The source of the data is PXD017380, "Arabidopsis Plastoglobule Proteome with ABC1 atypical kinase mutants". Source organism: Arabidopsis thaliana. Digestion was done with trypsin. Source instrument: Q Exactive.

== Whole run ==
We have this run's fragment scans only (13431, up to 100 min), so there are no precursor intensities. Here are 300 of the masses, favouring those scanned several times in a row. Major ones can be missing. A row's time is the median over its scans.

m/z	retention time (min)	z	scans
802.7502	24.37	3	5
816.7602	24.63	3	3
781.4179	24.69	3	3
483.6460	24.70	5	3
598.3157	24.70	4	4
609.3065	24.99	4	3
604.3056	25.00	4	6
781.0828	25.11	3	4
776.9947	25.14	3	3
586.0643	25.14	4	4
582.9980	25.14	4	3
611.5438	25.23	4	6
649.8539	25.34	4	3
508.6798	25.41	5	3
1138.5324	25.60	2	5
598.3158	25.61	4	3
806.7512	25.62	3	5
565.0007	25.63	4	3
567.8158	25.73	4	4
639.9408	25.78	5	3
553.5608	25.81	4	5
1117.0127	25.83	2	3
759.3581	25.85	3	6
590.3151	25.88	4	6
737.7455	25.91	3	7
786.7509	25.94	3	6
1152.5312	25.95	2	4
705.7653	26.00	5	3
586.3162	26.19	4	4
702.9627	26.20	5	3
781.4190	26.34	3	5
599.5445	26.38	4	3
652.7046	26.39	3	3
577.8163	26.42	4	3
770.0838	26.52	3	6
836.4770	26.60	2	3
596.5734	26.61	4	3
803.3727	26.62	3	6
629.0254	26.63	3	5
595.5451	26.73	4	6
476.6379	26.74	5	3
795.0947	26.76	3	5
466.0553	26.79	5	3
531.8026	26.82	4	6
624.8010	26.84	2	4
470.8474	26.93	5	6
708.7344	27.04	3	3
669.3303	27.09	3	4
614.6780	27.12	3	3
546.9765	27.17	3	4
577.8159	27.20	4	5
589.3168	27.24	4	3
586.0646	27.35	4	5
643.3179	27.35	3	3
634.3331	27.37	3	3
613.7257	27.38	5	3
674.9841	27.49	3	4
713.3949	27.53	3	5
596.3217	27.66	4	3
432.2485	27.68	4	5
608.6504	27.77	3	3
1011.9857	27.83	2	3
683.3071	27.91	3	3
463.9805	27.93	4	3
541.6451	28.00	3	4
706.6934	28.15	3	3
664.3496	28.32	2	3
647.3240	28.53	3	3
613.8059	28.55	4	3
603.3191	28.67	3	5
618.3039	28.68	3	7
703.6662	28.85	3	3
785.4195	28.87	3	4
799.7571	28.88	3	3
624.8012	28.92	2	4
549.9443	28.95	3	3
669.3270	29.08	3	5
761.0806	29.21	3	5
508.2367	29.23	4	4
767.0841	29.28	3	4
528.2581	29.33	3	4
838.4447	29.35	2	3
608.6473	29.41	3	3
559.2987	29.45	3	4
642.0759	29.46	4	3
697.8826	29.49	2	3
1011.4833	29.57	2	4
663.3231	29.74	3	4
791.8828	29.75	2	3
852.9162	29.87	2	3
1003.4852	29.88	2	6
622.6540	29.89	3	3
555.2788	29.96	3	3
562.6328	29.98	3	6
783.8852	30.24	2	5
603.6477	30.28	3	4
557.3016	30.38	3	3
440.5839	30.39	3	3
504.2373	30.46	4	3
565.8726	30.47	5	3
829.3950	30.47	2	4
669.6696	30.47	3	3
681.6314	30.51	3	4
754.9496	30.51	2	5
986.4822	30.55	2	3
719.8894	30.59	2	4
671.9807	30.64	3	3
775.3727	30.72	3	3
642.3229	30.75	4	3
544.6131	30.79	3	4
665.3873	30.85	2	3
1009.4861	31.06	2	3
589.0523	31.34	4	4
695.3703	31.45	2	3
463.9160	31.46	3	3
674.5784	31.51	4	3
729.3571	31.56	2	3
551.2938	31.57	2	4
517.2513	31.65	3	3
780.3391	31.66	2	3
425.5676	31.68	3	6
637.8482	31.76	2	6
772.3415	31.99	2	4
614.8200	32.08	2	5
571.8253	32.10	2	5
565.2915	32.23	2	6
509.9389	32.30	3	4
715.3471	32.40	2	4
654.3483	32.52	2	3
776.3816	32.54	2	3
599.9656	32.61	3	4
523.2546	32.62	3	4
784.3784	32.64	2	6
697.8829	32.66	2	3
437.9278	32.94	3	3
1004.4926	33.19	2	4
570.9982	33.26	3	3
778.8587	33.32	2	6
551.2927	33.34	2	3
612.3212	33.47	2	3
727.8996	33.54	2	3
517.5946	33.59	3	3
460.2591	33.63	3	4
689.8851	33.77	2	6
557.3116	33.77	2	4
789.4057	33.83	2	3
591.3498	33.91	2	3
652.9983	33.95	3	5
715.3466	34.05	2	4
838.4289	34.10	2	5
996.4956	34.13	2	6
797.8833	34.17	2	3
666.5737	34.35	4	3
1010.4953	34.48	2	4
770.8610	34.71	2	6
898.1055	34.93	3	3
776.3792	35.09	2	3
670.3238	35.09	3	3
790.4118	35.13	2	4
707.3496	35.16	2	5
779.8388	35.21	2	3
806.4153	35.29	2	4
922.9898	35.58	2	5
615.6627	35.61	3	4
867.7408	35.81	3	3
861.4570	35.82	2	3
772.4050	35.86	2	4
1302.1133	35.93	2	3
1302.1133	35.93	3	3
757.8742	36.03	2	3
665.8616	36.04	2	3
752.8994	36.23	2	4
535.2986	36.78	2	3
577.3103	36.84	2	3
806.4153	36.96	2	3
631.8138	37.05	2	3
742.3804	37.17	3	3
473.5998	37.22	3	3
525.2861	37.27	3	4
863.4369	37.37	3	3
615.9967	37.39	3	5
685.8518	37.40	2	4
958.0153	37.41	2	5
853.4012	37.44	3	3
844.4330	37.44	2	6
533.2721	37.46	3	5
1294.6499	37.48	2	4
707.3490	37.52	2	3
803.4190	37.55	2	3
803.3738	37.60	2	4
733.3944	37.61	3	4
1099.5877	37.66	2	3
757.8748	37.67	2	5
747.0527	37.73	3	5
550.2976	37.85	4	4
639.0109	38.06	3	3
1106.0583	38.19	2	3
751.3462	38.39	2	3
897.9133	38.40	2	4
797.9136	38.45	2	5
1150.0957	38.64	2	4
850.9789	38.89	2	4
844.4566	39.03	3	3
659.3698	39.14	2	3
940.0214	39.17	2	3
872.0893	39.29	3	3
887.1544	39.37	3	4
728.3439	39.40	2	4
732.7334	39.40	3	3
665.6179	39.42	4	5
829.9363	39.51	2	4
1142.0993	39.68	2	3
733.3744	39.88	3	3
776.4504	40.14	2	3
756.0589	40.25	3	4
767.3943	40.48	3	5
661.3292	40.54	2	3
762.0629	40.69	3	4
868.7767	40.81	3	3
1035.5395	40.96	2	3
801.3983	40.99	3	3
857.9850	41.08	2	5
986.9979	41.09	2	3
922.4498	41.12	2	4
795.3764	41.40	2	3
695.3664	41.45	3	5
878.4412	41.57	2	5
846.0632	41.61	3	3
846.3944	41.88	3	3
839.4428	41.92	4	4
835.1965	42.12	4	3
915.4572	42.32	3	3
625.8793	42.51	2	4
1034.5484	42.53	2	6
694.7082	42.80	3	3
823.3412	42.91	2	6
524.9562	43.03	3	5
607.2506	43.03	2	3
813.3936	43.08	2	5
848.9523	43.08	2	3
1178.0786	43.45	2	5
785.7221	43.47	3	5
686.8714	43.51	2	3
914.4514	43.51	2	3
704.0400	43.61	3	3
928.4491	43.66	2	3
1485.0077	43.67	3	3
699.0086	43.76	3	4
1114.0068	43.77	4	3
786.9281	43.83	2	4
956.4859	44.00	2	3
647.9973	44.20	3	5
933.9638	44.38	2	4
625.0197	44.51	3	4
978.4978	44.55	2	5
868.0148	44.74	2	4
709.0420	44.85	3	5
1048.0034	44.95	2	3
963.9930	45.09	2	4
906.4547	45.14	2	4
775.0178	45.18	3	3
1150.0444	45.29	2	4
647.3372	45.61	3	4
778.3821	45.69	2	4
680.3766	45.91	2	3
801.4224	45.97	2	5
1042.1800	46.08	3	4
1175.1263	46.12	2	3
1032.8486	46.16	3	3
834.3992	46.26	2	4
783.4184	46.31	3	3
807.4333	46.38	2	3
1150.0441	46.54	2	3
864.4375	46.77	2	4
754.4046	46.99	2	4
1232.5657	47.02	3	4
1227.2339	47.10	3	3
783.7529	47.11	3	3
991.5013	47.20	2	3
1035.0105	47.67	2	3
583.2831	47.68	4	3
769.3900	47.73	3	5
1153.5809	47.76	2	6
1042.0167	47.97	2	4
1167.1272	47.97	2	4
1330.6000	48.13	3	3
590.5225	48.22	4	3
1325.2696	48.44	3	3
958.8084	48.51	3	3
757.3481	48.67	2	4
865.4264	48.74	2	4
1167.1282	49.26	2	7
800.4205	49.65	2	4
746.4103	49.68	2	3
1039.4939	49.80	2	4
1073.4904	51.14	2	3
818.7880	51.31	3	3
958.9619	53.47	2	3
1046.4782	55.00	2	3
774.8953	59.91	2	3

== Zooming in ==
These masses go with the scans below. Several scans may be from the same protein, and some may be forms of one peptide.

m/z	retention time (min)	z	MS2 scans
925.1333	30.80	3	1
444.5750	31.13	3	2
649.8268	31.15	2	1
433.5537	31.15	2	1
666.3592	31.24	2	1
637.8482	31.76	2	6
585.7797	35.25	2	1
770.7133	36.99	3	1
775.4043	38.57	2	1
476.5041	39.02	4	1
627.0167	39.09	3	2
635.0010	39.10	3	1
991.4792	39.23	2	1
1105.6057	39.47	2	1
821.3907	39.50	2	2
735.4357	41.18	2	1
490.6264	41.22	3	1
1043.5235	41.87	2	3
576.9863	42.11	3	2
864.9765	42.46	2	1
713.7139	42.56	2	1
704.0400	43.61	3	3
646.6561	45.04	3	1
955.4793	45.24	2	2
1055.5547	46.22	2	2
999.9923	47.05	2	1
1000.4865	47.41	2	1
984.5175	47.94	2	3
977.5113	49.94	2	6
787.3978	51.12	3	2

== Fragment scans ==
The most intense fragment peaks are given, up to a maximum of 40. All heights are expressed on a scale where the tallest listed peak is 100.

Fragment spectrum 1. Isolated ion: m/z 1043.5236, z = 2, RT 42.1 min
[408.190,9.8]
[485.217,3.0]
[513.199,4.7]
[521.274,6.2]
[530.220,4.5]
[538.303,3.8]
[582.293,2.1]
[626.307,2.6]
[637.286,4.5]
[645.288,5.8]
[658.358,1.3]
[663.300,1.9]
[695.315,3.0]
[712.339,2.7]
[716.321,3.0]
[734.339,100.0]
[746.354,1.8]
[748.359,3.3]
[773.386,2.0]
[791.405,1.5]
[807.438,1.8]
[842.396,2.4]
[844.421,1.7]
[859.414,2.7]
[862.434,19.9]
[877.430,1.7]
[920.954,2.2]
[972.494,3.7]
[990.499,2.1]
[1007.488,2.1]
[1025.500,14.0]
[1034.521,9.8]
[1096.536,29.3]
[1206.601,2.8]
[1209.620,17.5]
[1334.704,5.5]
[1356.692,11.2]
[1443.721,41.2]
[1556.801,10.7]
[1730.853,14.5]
Best match: QVQC(+71.04)ISFIAYKPPSFTDA 90%
Annotated peaks:
* 637.286 = y6
* 734.339 = y7
* 862.434 = y8
* 1025.500 = y9
* 1096.536 = y10
* 1209.620 = y11
* 1356.692 = y12
* 1443.721 = y13
* 1556.801 = y14
* 1730.853 = y15
* 877.430 = b7
* 844.421 = y8-H2O
* 1007.488 = y9-H2O
* 920.954 = y16-H2O++
* 859.414 = b7-H2O
* 972.494 = b8-H2O
* 1206.601 = b10-H2O
* 1334.704 = b11-H2O
* 1034.521 = parent-H2O++
* 645.288 = PPSFTD internal

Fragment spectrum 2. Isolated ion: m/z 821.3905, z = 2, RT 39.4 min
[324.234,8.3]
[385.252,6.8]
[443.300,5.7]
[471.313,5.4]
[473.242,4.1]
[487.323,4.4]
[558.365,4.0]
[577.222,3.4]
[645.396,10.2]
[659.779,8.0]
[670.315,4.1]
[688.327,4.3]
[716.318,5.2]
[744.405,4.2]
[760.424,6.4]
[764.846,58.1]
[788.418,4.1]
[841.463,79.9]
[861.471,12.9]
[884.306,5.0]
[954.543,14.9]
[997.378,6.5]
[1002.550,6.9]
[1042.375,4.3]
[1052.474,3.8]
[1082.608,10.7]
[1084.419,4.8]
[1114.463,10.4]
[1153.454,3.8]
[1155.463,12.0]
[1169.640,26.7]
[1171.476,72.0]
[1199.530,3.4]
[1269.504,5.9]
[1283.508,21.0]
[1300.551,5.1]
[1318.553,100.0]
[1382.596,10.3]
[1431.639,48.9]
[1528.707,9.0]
Best match: unidentified

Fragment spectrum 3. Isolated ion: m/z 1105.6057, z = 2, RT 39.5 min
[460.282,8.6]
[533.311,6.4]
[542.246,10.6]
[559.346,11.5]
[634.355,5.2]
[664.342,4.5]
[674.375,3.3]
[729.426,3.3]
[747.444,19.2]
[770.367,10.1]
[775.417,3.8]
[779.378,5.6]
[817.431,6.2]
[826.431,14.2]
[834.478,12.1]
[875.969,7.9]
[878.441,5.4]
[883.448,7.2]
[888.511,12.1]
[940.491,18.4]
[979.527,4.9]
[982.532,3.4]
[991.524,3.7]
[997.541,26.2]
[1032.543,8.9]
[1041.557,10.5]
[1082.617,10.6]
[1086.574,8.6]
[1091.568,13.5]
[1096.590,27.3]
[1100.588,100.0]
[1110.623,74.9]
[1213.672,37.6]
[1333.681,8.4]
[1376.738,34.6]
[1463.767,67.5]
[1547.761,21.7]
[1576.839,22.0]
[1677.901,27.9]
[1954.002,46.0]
Best match: KKFETLSYLPDLTDVELAK 99%
Annotated peaks:
* 460.282 = y4
* 559.346 = y5
* 674.375 = y6
* 775.417 = y7
* 888.511 = y8
* 1100.588 = y10
* 1213.672 = y11
* 1376.738 = y12
* 1463.767 = y13
* 1576.839 = y14
* 1677.901 = y15
* 1954.002 = y17
* 1041.557 = y18++
* 533.311 = b4
* 634.355 = b5
* 747.444 = b6
* 834.478 = b7
* 997.541 = b8
* 1110.623 = b9
* 826.431 = b14++
* 875.969 = b15++
* 940.491 = b16++
* 1032.543 = b18++
* 729.426 = b6-H2O
* 979.527 = b8-H2O
* 1096.590 = parent-H2O++
* 542.246 = PDLTD internal

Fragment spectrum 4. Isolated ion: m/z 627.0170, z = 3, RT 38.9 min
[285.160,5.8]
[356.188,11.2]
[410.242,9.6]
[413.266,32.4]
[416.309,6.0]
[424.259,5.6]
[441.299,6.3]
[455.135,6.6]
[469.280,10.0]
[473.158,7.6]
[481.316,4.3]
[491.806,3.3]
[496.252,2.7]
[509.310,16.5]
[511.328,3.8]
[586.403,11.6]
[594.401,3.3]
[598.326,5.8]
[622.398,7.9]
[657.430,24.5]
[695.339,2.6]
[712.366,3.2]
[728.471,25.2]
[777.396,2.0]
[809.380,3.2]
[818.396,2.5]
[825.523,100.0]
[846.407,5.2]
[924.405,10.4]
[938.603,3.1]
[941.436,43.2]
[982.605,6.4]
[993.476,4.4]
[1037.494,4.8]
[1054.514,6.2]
Best match: VGQAIENNDLPAAGLVLGK 99%
Annotated peaks:
* 586.403 = y6
* 657.430 = y7
* 728.471 = y8
* 825.523 = y9
* 413.266 = y9++
* 938.603 = y10
* 285.160 = b3
* 356.188 = b4
* 469.280 = b5
* 598.326 = b6
* 712.366 = b7
* 941.436 = b9
* 1054.514 = b10
* 695.339 = b7-NH3
* 809.380 = b8-NH3
* 924.405 = b9-NH3
* 1037.494 = b10-NH3
* 410.242 = PAAGL internal
* 509.310 = PAAGLV internal

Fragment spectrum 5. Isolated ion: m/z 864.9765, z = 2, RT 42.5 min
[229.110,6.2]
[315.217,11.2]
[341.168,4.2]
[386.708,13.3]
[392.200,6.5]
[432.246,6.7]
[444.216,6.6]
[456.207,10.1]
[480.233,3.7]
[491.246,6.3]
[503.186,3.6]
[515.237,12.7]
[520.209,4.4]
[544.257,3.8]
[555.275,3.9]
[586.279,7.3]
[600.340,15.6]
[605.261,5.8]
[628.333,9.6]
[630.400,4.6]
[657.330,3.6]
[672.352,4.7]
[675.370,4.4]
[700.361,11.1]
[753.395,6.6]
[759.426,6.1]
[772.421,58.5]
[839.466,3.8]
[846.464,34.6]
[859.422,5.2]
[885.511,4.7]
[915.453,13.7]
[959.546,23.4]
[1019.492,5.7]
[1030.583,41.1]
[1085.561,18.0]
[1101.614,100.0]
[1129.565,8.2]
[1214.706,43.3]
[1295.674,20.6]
Best match: ENVTAALAGDNLRTRK 90%
Annotated peaks:
* 959.546 = y8
* 1030.583 = y9
* 1214.706 = y11
* 444.216 = b4
* 515.237 = b5
* 586.279 = b6
* 885.511 = y7-NH3
* 753.395 = b8-NH3

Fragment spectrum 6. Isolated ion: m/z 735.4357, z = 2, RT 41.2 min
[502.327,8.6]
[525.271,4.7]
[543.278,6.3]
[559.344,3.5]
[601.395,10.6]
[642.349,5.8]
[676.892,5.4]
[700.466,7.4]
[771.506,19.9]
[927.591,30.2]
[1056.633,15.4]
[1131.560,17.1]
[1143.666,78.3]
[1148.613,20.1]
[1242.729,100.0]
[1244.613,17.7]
Best match: VQVSEGVAVVELLK 99%
Annotated peaks:
* 502.327 = y4
* 601.395 = y5
* 700.466 = y6
* 771.506 = y7
* 927.591 = y9
* 1056.633 = y10
* 1143.666 = y11
* 1242.729 = y12
* 543.278 = b5
* 676.892 = y13-H2O++
* 525.271 = b5-H2O

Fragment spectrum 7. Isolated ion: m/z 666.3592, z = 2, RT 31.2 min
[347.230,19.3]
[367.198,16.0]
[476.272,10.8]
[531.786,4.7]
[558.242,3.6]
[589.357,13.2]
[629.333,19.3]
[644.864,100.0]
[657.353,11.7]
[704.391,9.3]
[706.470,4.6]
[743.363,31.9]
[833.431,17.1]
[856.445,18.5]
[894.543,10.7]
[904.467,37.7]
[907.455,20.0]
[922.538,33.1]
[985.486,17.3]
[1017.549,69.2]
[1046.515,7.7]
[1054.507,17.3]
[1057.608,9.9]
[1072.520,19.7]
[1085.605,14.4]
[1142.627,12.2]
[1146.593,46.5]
Best match: K(+57.02)ELAEDIESLK 60% / (+57.02)-KELAEDIESLK 30%
Annotated peaks (first sequence):
* 347.230 = y3
* 476.272 = y4
* 589.357 = y5
* 704.391 = y6
* 833.431 = y7
* 904.467 = y8
* 1017.549 = y9
* 1146.593 = y10
* 743.363 = b6
* 856.445 = b7
* 985.486 = b8
* 1072.520 = b9
* 1054.507 = b9-H2O
* 657.353 = parent-H2O++

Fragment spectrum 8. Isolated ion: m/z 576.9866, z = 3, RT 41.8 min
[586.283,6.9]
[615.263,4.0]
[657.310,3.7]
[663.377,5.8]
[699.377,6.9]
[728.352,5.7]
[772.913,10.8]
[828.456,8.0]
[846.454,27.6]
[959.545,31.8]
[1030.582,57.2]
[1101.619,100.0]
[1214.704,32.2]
The same neutral mass as scan 5, in a different charge state. The peaks in common include scan 5's b6, y8, y9 and y11.
Best match: ENVTAALAGDNLRTRK 90%
Annotated peaks:
* 959.545 = y8
* 1030.582 = y9
* 1214.704 = y11
* 586.283 = b6
* 699.377 = b7

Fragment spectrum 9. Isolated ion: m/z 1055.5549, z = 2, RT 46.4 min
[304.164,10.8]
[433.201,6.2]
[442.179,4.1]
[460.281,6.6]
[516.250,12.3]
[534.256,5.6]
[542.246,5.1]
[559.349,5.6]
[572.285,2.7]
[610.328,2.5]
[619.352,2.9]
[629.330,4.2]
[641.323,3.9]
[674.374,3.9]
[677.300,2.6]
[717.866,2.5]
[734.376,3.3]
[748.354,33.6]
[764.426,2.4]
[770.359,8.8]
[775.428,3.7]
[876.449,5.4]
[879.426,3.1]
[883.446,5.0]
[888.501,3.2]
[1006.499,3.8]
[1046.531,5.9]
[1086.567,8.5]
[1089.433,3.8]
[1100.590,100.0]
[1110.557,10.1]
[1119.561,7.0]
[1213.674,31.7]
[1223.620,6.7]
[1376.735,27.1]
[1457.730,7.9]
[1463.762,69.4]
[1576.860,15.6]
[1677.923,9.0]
Relative to scan 3, the neutral mass is about 100.10 Da lighter. Shared peaks include that scan's y7, y8, y10, y11, y12, y13, y14 and y15. Shifted by that mass: scan 3's b4 to 433.201 (b3 here), b5 to 534.256 (b4 here), b7 to 734.376 (b6 here).
Best match: K(+27.99)FETLSYLPDLTDVELAK 85%
Annotated peaks:
* 460.281 = y4
* 559.349 = y5
* 674.374 = y6
* 775.428 = y7
* 888.501 = y8
* 1100.590 = y10
* 1213.674 = y11
* 1376.735 = y12
* 1463.762 = y13
* 1576.860 = y14
* 1677.923 = y15
* 304.164 = b2
* 433.201 = b3
* 534.256 = b4
* 734.376 = b6
* 516.250 = b4-H2O
* 629.330 = b5-H2O
* 879.426 = b7-H2O
* 1046.531 = parent-H2O++
* 542.246 = PDLTD internal

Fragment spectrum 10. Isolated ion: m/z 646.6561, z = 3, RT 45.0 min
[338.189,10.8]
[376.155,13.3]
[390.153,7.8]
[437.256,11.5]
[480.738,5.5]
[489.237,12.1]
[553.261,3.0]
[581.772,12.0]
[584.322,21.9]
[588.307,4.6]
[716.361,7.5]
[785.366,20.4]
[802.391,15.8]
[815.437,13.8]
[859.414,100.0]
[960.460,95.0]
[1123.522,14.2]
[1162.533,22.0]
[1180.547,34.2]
Best match: VM(+15.99)ELVGLGYTGW(+31.99)FVYR 90%
Annotated peaks:
* 437.256 = y3
* 584.322 = y4
* 802.391 = y5
* 859.414 = y6
* 960.460 = y7
* 480.738 = y7++
* 1123.522 = y8
* 1180.547 = y9
* 376.155 = b3
* 489.237 = b4
* 588.307 = b5
* 815.437 = b8
* 785.366 = y5-NH3
* 553.261 = y8-H2O++
* 1162.533 = y9-H2O
* 581.772 = y9-H2O++
* 716.361 = y12-H2O++

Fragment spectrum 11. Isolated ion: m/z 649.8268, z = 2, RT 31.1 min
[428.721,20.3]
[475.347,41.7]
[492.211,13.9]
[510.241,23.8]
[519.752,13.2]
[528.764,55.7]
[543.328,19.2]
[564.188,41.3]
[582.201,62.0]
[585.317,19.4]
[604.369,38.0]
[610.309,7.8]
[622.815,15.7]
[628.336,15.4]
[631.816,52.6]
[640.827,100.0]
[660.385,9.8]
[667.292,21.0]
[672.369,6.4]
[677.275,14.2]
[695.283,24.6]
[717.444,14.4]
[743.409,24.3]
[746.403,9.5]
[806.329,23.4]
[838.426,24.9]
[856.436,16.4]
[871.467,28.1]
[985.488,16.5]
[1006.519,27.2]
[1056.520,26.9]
Best match: ELAEDIESLKK + an aluminium ion in place of three protons (+23.958 Da) (site open) 90%
Annotated peaks:
* 604.369 = y5
* 717.444 = y6
* 856.436 = y7
* 428.721 = y7++
* 985.488 = y8
* 1056.520 = y9
* 528.764 = y9++
* 582.201 = b5
* 695.283 = b6
* 838.426 = y7-H2O
* 519.752 = y9-H2O++
* 564.188 = b5-H2O
* 677.275 = b6-H2O
* 806.329 = b7-H2O
* 667.292 = a6
* 640.827 = parent-H2O++

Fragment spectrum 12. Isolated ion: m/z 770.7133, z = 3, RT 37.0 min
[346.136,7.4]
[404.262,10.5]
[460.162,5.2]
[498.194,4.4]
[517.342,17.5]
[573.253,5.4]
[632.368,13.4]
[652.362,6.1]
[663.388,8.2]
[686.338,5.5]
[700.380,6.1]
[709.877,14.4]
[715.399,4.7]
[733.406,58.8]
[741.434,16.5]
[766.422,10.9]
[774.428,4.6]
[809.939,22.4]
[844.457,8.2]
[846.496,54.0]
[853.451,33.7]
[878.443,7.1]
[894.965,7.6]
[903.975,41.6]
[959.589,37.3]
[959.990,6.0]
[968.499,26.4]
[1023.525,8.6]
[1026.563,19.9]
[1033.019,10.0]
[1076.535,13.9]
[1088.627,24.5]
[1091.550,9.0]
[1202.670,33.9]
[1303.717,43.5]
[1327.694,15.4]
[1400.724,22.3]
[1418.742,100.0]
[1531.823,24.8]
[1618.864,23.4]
Best match: ASSEETSSIDTNELITDLKEK 99%
Annotated peaks:
* 517.342 = y4
* 632.368 = y5
* 846.496 = y7
* 959.589 = y8
* 1088.627 = y9
* 1202.670 = y10
* 1303.717 = y11
* 652.362 = y11++
* 1418.742 = y12
* 709.877 = y12++
* 1531.823 = y13
* 766.422 = y13++
* 1618.864 = y14
* 809.939 = y14++
* 853.451 = y15++
* 903.975 = y16++
* 968.499 = y17++
* 1033.019 = y18++
* 1076.535 = y19++
* 715.399 = y6-H2O
* 1400.724 = y12-H2O
* 894.965 = y16-H2O++
* 959.990 = y17-NH3++

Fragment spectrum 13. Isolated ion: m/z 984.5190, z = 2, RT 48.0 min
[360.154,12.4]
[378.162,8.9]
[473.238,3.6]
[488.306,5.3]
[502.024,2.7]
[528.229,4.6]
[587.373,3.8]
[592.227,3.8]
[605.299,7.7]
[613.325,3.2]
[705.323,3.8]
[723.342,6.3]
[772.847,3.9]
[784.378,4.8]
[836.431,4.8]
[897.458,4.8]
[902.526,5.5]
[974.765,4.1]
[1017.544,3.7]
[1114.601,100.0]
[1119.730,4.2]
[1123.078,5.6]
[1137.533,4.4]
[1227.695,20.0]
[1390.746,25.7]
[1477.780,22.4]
Best match: no peptide assigned

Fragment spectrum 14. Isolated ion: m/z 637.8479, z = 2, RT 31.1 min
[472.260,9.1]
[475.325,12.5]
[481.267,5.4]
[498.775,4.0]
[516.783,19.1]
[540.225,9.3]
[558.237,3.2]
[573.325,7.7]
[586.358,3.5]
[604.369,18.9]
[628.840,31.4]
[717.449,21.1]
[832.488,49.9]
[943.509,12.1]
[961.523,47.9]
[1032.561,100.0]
Against scan 11, this peptide measures about 23.96 Da lighter. Shared peaks include scan 11's y5 and y6. Shifted by that mass, divided by the ion's charge: that scan's b5 to 558.237, y7 to 832.488, y8 to 961.523, y9 to 1032.561, y9++ to 516.783.
Best match: ELAEDIESLKK 99%
Annotated peaks:
* 475.325 = y4
* 604.369 = y5
* 717.449 = y6
* 832.488 = y7
* 961.523 = y8
* 481.267 = y8++
* 1032.561 = y9
* 516.783 = y9++
* 573.325 = y10++
* 558.237 = b5
* 586.358 = y5-H2O
* 943.509 = y8-H2O
* 472.260 = y8-H2O++
* 628.840 = parent-H2O++

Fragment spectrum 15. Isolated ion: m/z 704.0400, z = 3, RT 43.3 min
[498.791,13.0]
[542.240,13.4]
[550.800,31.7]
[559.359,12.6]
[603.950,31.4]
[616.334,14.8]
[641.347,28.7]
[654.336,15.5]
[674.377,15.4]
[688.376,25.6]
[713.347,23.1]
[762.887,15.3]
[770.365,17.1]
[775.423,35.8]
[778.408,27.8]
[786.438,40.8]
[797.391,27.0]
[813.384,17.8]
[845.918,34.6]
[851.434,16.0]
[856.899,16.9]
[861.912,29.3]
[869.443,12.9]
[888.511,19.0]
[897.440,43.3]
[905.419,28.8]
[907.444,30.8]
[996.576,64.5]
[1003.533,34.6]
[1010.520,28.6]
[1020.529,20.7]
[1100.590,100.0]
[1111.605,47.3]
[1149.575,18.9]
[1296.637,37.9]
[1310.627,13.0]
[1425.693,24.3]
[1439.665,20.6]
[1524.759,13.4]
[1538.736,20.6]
Best match: KFETLS(+27.99)YLPDLTDVELAK 10% / K(+27.99)FETLSYLPDLTDVELAK 10% / KFET(+27.99)LSYLPDLTDVELAK 5%
Annotated peaks (first sequence):
* 674.377 = y6
* 775.423 = y7
* 888.511 = y8
* 1003.533 = y9
* 1100.590 = y10
* 550.800 = y10++
* 897.440 = b7
* 1010.520 = b8
* 869.443 = a7

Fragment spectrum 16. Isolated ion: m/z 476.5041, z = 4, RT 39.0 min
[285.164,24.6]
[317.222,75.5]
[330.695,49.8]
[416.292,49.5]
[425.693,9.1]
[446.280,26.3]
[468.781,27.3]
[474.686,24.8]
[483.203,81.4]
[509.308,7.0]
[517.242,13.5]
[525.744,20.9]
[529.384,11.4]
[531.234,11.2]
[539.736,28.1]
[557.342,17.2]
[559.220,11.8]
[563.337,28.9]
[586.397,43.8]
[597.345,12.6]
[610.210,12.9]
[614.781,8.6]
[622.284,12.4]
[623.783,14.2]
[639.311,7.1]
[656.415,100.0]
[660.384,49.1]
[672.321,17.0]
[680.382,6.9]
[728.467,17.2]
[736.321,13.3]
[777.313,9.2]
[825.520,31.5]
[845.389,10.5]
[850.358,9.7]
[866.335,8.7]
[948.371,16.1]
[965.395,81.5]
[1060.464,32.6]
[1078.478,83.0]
Relative to scan 4, the neutral mass is about 23.96 Da heavier. The peaks in common include that scan's y6, y8 and y9. Shifted by that mass: scan 4's b6 to 622.284, b7 to 736.321, b9 to 965.395, b10 to 1078.478.
Best match: VGQAIENNDLPAAGLVLGK with an aluminium ion in place of three protons (+23.958 Da) (unlocalised) 90%
Annotated peaks:
* 317.222 = y3
* 416.292 = y4
* 586.397 = y6
* 728.467 = y8
* 825.520 = y9
* 622.284 = b6
* 736.321 = b7
* 850.358 = b8
* 965.395 = b9
* 1078.478 = b10
* 948.371 = b9-NH3
* 1060.464 = b10-H2O
* 509.308 = PAAGLV internal

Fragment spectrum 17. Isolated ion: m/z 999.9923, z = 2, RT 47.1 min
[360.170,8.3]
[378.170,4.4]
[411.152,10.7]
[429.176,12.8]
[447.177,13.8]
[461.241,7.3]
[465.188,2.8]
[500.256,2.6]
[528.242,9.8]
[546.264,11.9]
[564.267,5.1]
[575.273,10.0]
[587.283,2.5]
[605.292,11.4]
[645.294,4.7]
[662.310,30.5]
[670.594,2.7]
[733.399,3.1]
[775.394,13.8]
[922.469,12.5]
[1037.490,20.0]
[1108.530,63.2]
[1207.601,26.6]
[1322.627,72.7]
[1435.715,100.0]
Best match: EFTSVIDVADFLSNGQEK 99%
Annotated peaks:
* 461.241 = y4
* 575.273 = y5
* 662.310 = y6
* 775.394 = y7
* 922.469 = y8
* 1037.490 = y9
* 1108.530 = y10
* 1207.601 = y11
* 1322.627 = y12
* 1435.715 = y13
* 378.170 = b3
* 564.267 = b5
* 645.294 = y6-NH3
* 546.264 = b5-H2O
* 429.176 = NGQE internal

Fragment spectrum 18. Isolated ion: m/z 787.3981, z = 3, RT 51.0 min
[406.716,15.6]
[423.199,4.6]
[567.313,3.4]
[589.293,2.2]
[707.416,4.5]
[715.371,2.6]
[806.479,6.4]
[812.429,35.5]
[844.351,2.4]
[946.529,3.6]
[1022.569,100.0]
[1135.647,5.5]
Best match: no confident match

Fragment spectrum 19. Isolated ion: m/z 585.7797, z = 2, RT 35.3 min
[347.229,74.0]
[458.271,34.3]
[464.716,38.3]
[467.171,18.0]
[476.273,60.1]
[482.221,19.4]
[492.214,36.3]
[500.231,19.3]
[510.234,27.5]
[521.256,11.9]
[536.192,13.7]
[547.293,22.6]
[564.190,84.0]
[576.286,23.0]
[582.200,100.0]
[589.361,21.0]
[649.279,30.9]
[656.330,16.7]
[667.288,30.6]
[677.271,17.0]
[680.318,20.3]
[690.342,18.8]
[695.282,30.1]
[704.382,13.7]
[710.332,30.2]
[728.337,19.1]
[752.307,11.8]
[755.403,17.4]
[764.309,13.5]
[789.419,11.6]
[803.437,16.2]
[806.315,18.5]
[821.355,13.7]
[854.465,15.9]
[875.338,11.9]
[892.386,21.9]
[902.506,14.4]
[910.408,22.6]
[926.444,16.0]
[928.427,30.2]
Compared with scan 11, this peptide measures about 128.09 Da lighter. Shared peaks include that scan's b5 and b6. Shifted by that mass, divided by the ion's charge: scan 11's y5 to 476.273 (y4 here), y6 to 589.361 (y5 here), y9 to 928.427 (y8 here), y9++ to 464.716 (y8++ here).
Best match: ELAEDIESLK + an aluminium ion in place of three protons (+23.958 Da) (site open) 90%
Annotated peaks:
* 347.229 = y3
* 476.273 = y4
* 589.361 = y5
* 704.382 = y6
* 928.427 = y8
* 464.716 = y8++
* 521.256 = y9++
* 467.171 = b4
* 582.200 = b5
* 695.282 = b6
* 910.408 = y8-H2O
* 564.190 = b5-H2O
* 677.271 = b6-H2O
* 806.315 = b7-H2O
* 667.288 = a6

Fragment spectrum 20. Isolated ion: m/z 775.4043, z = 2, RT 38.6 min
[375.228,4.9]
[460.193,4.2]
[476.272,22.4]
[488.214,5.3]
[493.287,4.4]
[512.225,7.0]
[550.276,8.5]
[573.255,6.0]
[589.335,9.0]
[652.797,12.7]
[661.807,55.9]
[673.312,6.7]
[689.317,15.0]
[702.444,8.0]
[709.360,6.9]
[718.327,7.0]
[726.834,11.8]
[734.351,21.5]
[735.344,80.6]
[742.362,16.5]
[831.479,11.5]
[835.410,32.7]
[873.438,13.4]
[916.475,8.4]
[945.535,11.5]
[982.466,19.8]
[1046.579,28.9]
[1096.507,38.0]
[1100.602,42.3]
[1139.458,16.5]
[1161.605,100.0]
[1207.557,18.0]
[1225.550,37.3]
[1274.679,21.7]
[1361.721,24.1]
Best match: TSSIDTNELITDLK 99%
Annotated peaks:
* 375.228 = y3
* 476.272 = y4
* 702.444 = y6
* 831.479 = y7
* 945.535 = y8
* 1046.579 = y9
* 1161.605 = y10
* 1274.679 = y11
* 1361.721 = y12

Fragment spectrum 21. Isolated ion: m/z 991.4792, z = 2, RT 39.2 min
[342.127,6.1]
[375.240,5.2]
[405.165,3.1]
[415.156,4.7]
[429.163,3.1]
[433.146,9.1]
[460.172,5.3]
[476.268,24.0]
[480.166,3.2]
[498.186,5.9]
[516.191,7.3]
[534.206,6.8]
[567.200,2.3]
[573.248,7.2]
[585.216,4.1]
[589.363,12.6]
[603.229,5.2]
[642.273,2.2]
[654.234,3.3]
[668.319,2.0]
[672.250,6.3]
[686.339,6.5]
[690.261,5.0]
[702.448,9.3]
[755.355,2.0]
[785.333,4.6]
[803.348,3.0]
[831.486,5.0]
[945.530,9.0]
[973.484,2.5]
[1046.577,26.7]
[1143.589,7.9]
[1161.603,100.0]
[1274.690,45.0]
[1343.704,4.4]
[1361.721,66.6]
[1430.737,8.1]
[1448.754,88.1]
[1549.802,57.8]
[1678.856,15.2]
Against scan 20, the neutral mass is about 432.15 Da heavier. Recurring here: scan 20's y6, y7, y8, y9, y10, y11 and y12.
Best match: SSEETSSIDTNELITDLK 99%
Annotated peaks:
* 589.363 = y5
* 702.448 = y6
* 831.486 = y7
* 945.530 = y8
* 1046.577 = y9
* 1161.603 = y10
* 1274.690 = y11
* 1361.721 = y12
* 1448.754 = y13
* 1549.802 = y14
* 1678.856 = y15
* 534.206 = b5
* 1143.589 = y10-H2O
* 1343.704 = y12-H2O
* 1430.737 = y13-H2O
* 516.191 = b5-H2O
* 603.229 = b6-H2O
* 690.261 = b7-H2O
* 803.348 = b8-H2O
* 405.165 = ETSS internal
* 460.172 = DTNE internal

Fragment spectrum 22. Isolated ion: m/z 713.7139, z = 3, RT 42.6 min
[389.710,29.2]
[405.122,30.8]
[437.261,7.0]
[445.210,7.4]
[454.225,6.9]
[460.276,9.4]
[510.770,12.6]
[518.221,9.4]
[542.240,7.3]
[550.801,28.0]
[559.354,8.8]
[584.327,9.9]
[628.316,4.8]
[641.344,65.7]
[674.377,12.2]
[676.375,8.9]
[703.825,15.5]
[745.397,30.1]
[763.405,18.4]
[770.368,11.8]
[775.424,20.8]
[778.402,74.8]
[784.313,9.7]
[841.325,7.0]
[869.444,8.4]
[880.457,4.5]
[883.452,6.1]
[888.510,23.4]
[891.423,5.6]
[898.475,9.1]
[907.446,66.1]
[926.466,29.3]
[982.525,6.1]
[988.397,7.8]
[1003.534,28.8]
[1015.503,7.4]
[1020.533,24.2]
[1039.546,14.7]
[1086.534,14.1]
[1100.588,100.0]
Best match: K(+57.02)FETLSYLPDLTDVELAK 45% / (+57.02)-KFETLSYLPDLTDVELAK 15% / KFE(+57.02)TLSYLPDLTDVELAK 10%
Annotated peaks (first sequence):
* 460.276 = y4
* 559.354 = y5
* 674.377 = y6
* 775.424 = y7
* 888.510 = y8
* 1003.534 = y9
* 1100.588 = y10
* 550.801 = y10++
* 676.375 = b5
* 763.405 = b6
* 926.466 = b7
* 1039.546 = b8
* 445.210 = b3-NH3
* 745.397 = b6-H2O
* 898.475 = a7

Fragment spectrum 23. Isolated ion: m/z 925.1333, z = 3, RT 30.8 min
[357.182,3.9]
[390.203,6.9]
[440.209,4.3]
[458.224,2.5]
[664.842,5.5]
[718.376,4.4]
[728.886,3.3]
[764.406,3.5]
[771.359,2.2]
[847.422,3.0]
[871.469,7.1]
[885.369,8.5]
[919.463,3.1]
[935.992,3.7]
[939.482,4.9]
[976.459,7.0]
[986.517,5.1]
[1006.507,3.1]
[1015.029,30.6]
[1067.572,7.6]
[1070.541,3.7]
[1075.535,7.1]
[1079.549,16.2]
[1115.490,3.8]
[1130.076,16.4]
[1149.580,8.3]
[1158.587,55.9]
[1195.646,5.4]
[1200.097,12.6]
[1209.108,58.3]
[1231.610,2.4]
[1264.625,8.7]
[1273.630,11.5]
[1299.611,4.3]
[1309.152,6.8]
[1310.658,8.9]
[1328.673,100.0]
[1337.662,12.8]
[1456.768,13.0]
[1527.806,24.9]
Best match: VGAETGTEGTETIAKPGVVEETGGIKQD 99%
Annotated peaks:
* 390.203 = y3
* 718.376 = y7
* 847.422 = y8
* 976.459 = y9
* 1075.535 = y10
* 1231.610 = y12
* 1328.673 = y13
* 664.842 = y13++
* 1456.768 = y14
* 728.886 = y14++
* 1527.806 = y15
* 764.406 = y15++
* 871.469 = y17++
* 935.992 = y18++
* 986.517 = y19++
* 1015.029 = y20++
* 1079.549 = y21++
* 1130.076 = y22++
* 1158.587 = y23++
* 1209.108 = y24++
* 1273.630 = y25++
* 1309.152 = y26++
* 1337.662 = y27++
* 357.182 = b4
* 458.224 = b5
* 1310.658 = y13-H2O
* 1006.507 = y20-NH3++
* 1070.541 = y21-H2O++
* 1149.580 = y23-H2O++
* 1200.097 = y24-H2O++
* 1264.625 = y25-H2O++
* 440.209 = b5-H2O
* 1115.490 = b12-H2O
* 1299.611 = b14-H2O
* 919.463 = parent-NH3+++

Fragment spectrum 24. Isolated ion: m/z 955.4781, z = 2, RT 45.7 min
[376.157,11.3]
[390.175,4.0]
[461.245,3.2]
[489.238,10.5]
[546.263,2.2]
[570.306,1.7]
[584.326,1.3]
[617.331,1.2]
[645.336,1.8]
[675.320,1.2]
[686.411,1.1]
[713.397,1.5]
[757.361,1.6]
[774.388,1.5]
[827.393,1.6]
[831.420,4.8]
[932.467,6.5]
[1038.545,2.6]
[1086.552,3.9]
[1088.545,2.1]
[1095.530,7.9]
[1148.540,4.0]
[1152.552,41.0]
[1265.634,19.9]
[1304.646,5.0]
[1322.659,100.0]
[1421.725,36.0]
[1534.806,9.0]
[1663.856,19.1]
Compared with scan 10, the neutral mass is about 28.00 Da lighter. Recurring here: that scan's b3, b4 and y4. Shifted by that mass: that scan's y5 to 774.388, y6 to 831.420, y7 to 932.467, y8 to 1095.530, y9 to 1152.552.
Best match: VM(+15.99)ELVGLGYTGW(+3.99)FVYR 90%
Annotated peaks:
* 584.326 = y4
* 774.388 = y5
* 831.420 = y6
* 932.467 = y7
* 1095.530 = y8
* 1152.552 = y9
* 1265.634 = y10
* 1322.659 = y11
* 1421.725 = y12
* 1534.806 = y13
* 1663.856 = y14
* 376.157 = b3
* 489.238 = b4
* 645.336 = b6
* 757.361 = y5-NH3
* 1304.646 = y11-H2O
* 570.306 = b5-H2O
* 461.245 = a4
* 617.331 = a6

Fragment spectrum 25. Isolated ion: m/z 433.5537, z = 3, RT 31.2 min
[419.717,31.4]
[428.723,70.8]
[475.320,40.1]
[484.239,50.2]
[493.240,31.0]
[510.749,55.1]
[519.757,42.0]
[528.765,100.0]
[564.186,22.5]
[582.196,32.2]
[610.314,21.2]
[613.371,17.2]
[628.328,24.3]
The same neutral mass as scan 11, at another charge and at about the same time. Recurring here: that scan's b5, y7++ and y9++.
Best match: ELAEDIESLKK, carrying an aluminium ion in place of three protons (+23.958 Da) at an undetermined site 90%
Annotated peaks:
* 475.320 = y4
* 428.723 = y7++
* 493.240 = y8++
* 528.765 = y9++
* 582.196 = b5
* 419.717 = y7-H2O++
* 484.239 = y8-H2O++
* 519.757 = y9-H2O++
* 564.186 = b5-H2O

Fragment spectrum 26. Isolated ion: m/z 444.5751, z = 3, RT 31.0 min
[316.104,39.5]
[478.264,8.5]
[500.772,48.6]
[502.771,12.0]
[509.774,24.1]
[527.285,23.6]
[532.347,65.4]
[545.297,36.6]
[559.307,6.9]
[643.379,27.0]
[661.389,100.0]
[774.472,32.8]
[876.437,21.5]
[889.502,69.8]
Against scan 14, this peptide measures about 57.02 Da heavier. Moved by the same mass, divided by the ion's charge: that scan's y4 to 532.347, y5 to 661.389, y6 to 774.472, y7 to 889.502, y8++ to 509.774.
Best match: ELAEDIESLK(+57.02)K 65% / ELAEDIESLKK(+57.02) 5%
Annotated peaks (first sequence):
* 532.347 = y4
* 661.389 = y5
* 774.472 = y6
* 889.502 = y7
* 509.774 = y8++
* 545.297 = y9++
* 643.379 = y5-H2O
* 500.772 = y8-H2O++

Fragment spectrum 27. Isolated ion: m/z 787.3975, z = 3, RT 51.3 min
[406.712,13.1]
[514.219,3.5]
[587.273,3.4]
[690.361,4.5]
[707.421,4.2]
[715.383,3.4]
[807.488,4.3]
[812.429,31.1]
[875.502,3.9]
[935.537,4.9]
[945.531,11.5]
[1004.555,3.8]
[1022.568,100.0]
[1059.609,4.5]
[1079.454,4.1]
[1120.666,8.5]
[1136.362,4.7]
Best match: no reliable match

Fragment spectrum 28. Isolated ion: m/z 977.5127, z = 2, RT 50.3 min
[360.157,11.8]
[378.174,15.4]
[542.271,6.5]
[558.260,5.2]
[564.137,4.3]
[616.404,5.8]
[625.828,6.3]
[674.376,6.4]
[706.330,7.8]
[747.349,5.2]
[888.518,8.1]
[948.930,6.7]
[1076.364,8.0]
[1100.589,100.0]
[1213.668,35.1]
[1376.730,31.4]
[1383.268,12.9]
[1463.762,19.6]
Relative to scan 3, this peptide measures about 256.19 Da lighter. The peaks in common include scan 3's y6, y8, y10, y11, y12 and y13.
Best match: FETLSYLPDLTDVELAK 90%
Annotated peaks:
* 674.376 = y6
* 888.518 = y8
* 1100.589 = y10
* 1213.668 = y11
* 1376.730 = y12
* 1463.762 = y13
* 360.157 = b3-H2O

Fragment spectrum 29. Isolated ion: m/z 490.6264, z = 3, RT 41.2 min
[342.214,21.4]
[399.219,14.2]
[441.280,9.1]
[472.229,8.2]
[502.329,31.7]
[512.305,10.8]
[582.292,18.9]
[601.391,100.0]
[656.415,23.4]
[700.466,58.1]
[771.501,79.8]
The same neutral mass as scan 6, in a different charge state and at about the same time. The peaks in common include that scan's y4, y5, y6 and y7.
Best match: VQVSEGVAVVELLK 90%
Annotated peaks:
* 502.329 = y4
* 601.391 = y5
* 700.466 = y6
* 771.501 = y7
* 342.214 = y6-NH3++
* 582.292 = b6-H2O

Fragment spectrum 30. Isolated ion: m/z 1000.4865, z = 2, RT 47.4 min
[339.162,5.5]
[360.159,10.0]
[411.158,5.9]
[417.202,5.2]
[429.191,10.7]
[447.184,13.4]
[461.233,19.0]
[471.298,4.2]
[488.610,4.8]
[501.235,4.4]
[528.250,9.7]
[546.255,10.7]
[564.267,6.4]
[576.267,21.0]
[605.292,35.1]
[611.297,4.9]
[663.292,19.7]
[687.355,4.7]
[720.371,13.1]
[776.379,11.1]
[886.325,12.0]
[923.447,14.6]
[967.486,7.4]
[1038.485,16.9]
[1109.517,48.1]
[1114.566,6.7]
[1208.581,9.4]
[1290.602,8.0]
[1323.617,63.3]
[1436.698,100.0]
Relative to scan 17, this peptide measures about 0.99 Da heavier. Recurring here: that scan's b5 and y4. Shifted by that mass: scan 17's y5 to 576.267, y6 to 663.292, y7 to 776.379, y8 to 923.447, y9 to 1038.485.
Best match: EFTSVIDVADFLSN(+0.98)GQEK 98%
Annotated peaks:
* 461.233 = y4
* 576.267 = y5
* 663.292 = y6
* 776.379 = y7
* 923.447 = y8
* 1038.485 = y9
* 1109.517 = y10
* 1208.581 = y11
* 1323.617 = y12
* 1436.698 = y13
* 564.267 = b5
* 360.159 = b3-H2O
* 447.184 = b4-H2O
* 546.255 = b5-H2O

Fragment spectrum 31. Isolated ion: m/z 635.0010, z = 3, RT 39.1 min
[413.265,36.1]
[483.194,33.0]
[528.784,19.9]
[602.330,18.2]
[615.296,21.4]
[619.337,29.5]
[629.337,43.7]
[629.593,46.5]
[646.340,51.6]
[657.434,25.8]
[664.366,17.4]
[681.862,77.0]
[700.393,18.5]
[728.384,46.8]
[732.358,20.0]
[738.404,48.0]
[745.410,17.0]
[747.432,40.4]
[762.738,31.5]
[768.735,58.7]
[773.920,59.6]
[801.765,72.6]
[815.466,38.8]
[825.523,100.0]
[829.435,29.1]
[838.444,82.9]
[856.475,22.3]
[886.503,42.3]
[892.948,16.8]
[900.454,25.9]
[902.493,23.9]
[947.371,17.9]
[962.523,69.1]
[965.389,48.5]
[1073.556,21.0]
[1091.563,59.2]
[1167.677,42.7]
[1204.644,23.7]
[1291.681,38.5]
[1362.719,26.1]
Best match: VGQAIENNDLPAAGLVLGK + an aluminium ion in place of three protons (+23.958 Da) (site open) 40%
Annotated peaks:
* 657.434 = y7
* 825.523 = y9
* 413.265 = y9++
* 1167.677 = y12
* 965.389 = b9

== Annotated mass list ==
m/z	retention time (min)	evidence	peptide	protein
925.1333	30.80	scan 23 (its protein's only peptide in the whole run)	VGAETGTEGTETIAKPGVVEETGGIKQD	Transmembrane protein (A0A654FY31) (rests on one peptide)
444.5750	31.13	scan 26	ELAEDIESLK(+57.02)K (uncertain)	CURT1A, if the peptide is right
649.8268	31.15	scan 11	ELAEDIESLKK, carrying an aluminium ion in place of three protons (+23.958 Da) at an undetermined site	CURT1A
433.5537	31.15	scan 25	ELAEDIESLKK + an aluminium ion in place of three protons (+23.958 Da) (site open)	CURT1A
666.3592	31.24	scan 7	K(+57.02)ELAEDIESLK (site uncertain)	CURT1A
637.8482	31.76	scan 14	ELAEDIESLKK	CURT1A
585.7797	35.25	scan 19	ELAEDIESLK + an aluminium ion in place of three protons (+23.958 Da) (site open)	CURT1A
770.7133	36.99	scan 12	ASSEETSSIDTNELITDLKEK	CURT1A
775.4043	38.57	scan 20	TSSIDTNELITDLK	CURT1A
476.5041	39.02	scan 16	VGQAIENNDLPAAGLVLGK, carrying an aluminium ion in place of three protons (+23.958 Da) at an undetermined site	At4g02530
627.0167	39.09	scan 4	VGQAIENNDLPAAGLVLGK	At4g02530
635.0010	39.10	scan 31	VGQAIENNDLPAAGLVLGK with an aluminium ion in place of three protons (+23.958 Da) (unlocalised) (only a guess)	At4g02530, if the peptide is right
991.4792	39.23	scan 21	SSEETSSIDTNELITDLK	CURT1A
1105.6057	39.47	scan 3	KKFETLSYLPDLTDVELAK	RBCS-1B
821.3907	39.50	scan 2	unknown	-
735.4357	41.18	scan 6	VQVSEGVAVVELLK	hypothetical protein (A0A384L8F9)
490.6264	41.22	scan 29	VQVSEGVAVVELLK	hypothetical protein (A0A384L8F9)
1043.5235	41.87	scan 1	QVQC(+71.04)ISFIAYKPPSFTDA	RBCS-1B
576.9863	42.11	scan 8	ENVTAALAGDNLRTRK	hypothetical protein (A0A7G2F8B0)
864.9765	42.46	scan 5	ENVTAALAGDNLRTRK	hypothetical protein (A0A7G2F8B0)
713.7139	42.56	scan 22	K(+57.02)FETLSYLPDLTDVELAK (only a guess)	RBCS-1B, if the peptide is right
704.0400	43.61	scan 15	KFETLS(+27.99)YLPDLTDVELAK (only a guess)	RBCS-1B, if the peptide is right
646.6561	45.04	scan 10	VM(+15.99)ELVGLGYTGW(+31.99)FVYR	CURT1A
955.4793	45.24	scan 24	VM(+15.99)ELVGLGYTGW(+3.99)FVYR	CURT1A
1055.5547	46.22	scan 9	K(+27.99)FETLSYLPDLTDVELAK	RBCS-1B
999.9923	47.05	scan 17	EFTSVIDVADFLSNGQEK	At5g52970
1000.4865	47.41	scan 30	EFTSVIDVADFLSN(+0.98)GQEK	At5g52970
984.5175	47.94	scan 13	unknown	-
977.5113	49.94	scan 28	FETLSYLPDLTDVELAK	RBCS-1B
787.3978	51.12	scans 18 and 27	unknown	-

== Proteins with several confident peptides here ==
- Scans 1, 3, 9 and 28: 4 peptides of Ribulose bisphosphate carboxylase small subunit 1B, chloroplastic (RBCS-1B, P10796). These scans cover residues 65-83 and 164-181 of its 181 residues. Scans 15 and 22 may belong here too.
- Scans 7, 10, 11, 12, 14, 19, 20, 21, 24 and 25: 7 peptides of Protein CURVATURE THYLAKOID 1A, chloroplastic (CURT1A, O04616). These scans cover residues 63-83, 123-138 and 147-158 of its 164 residues. Scan 26 may belong here too.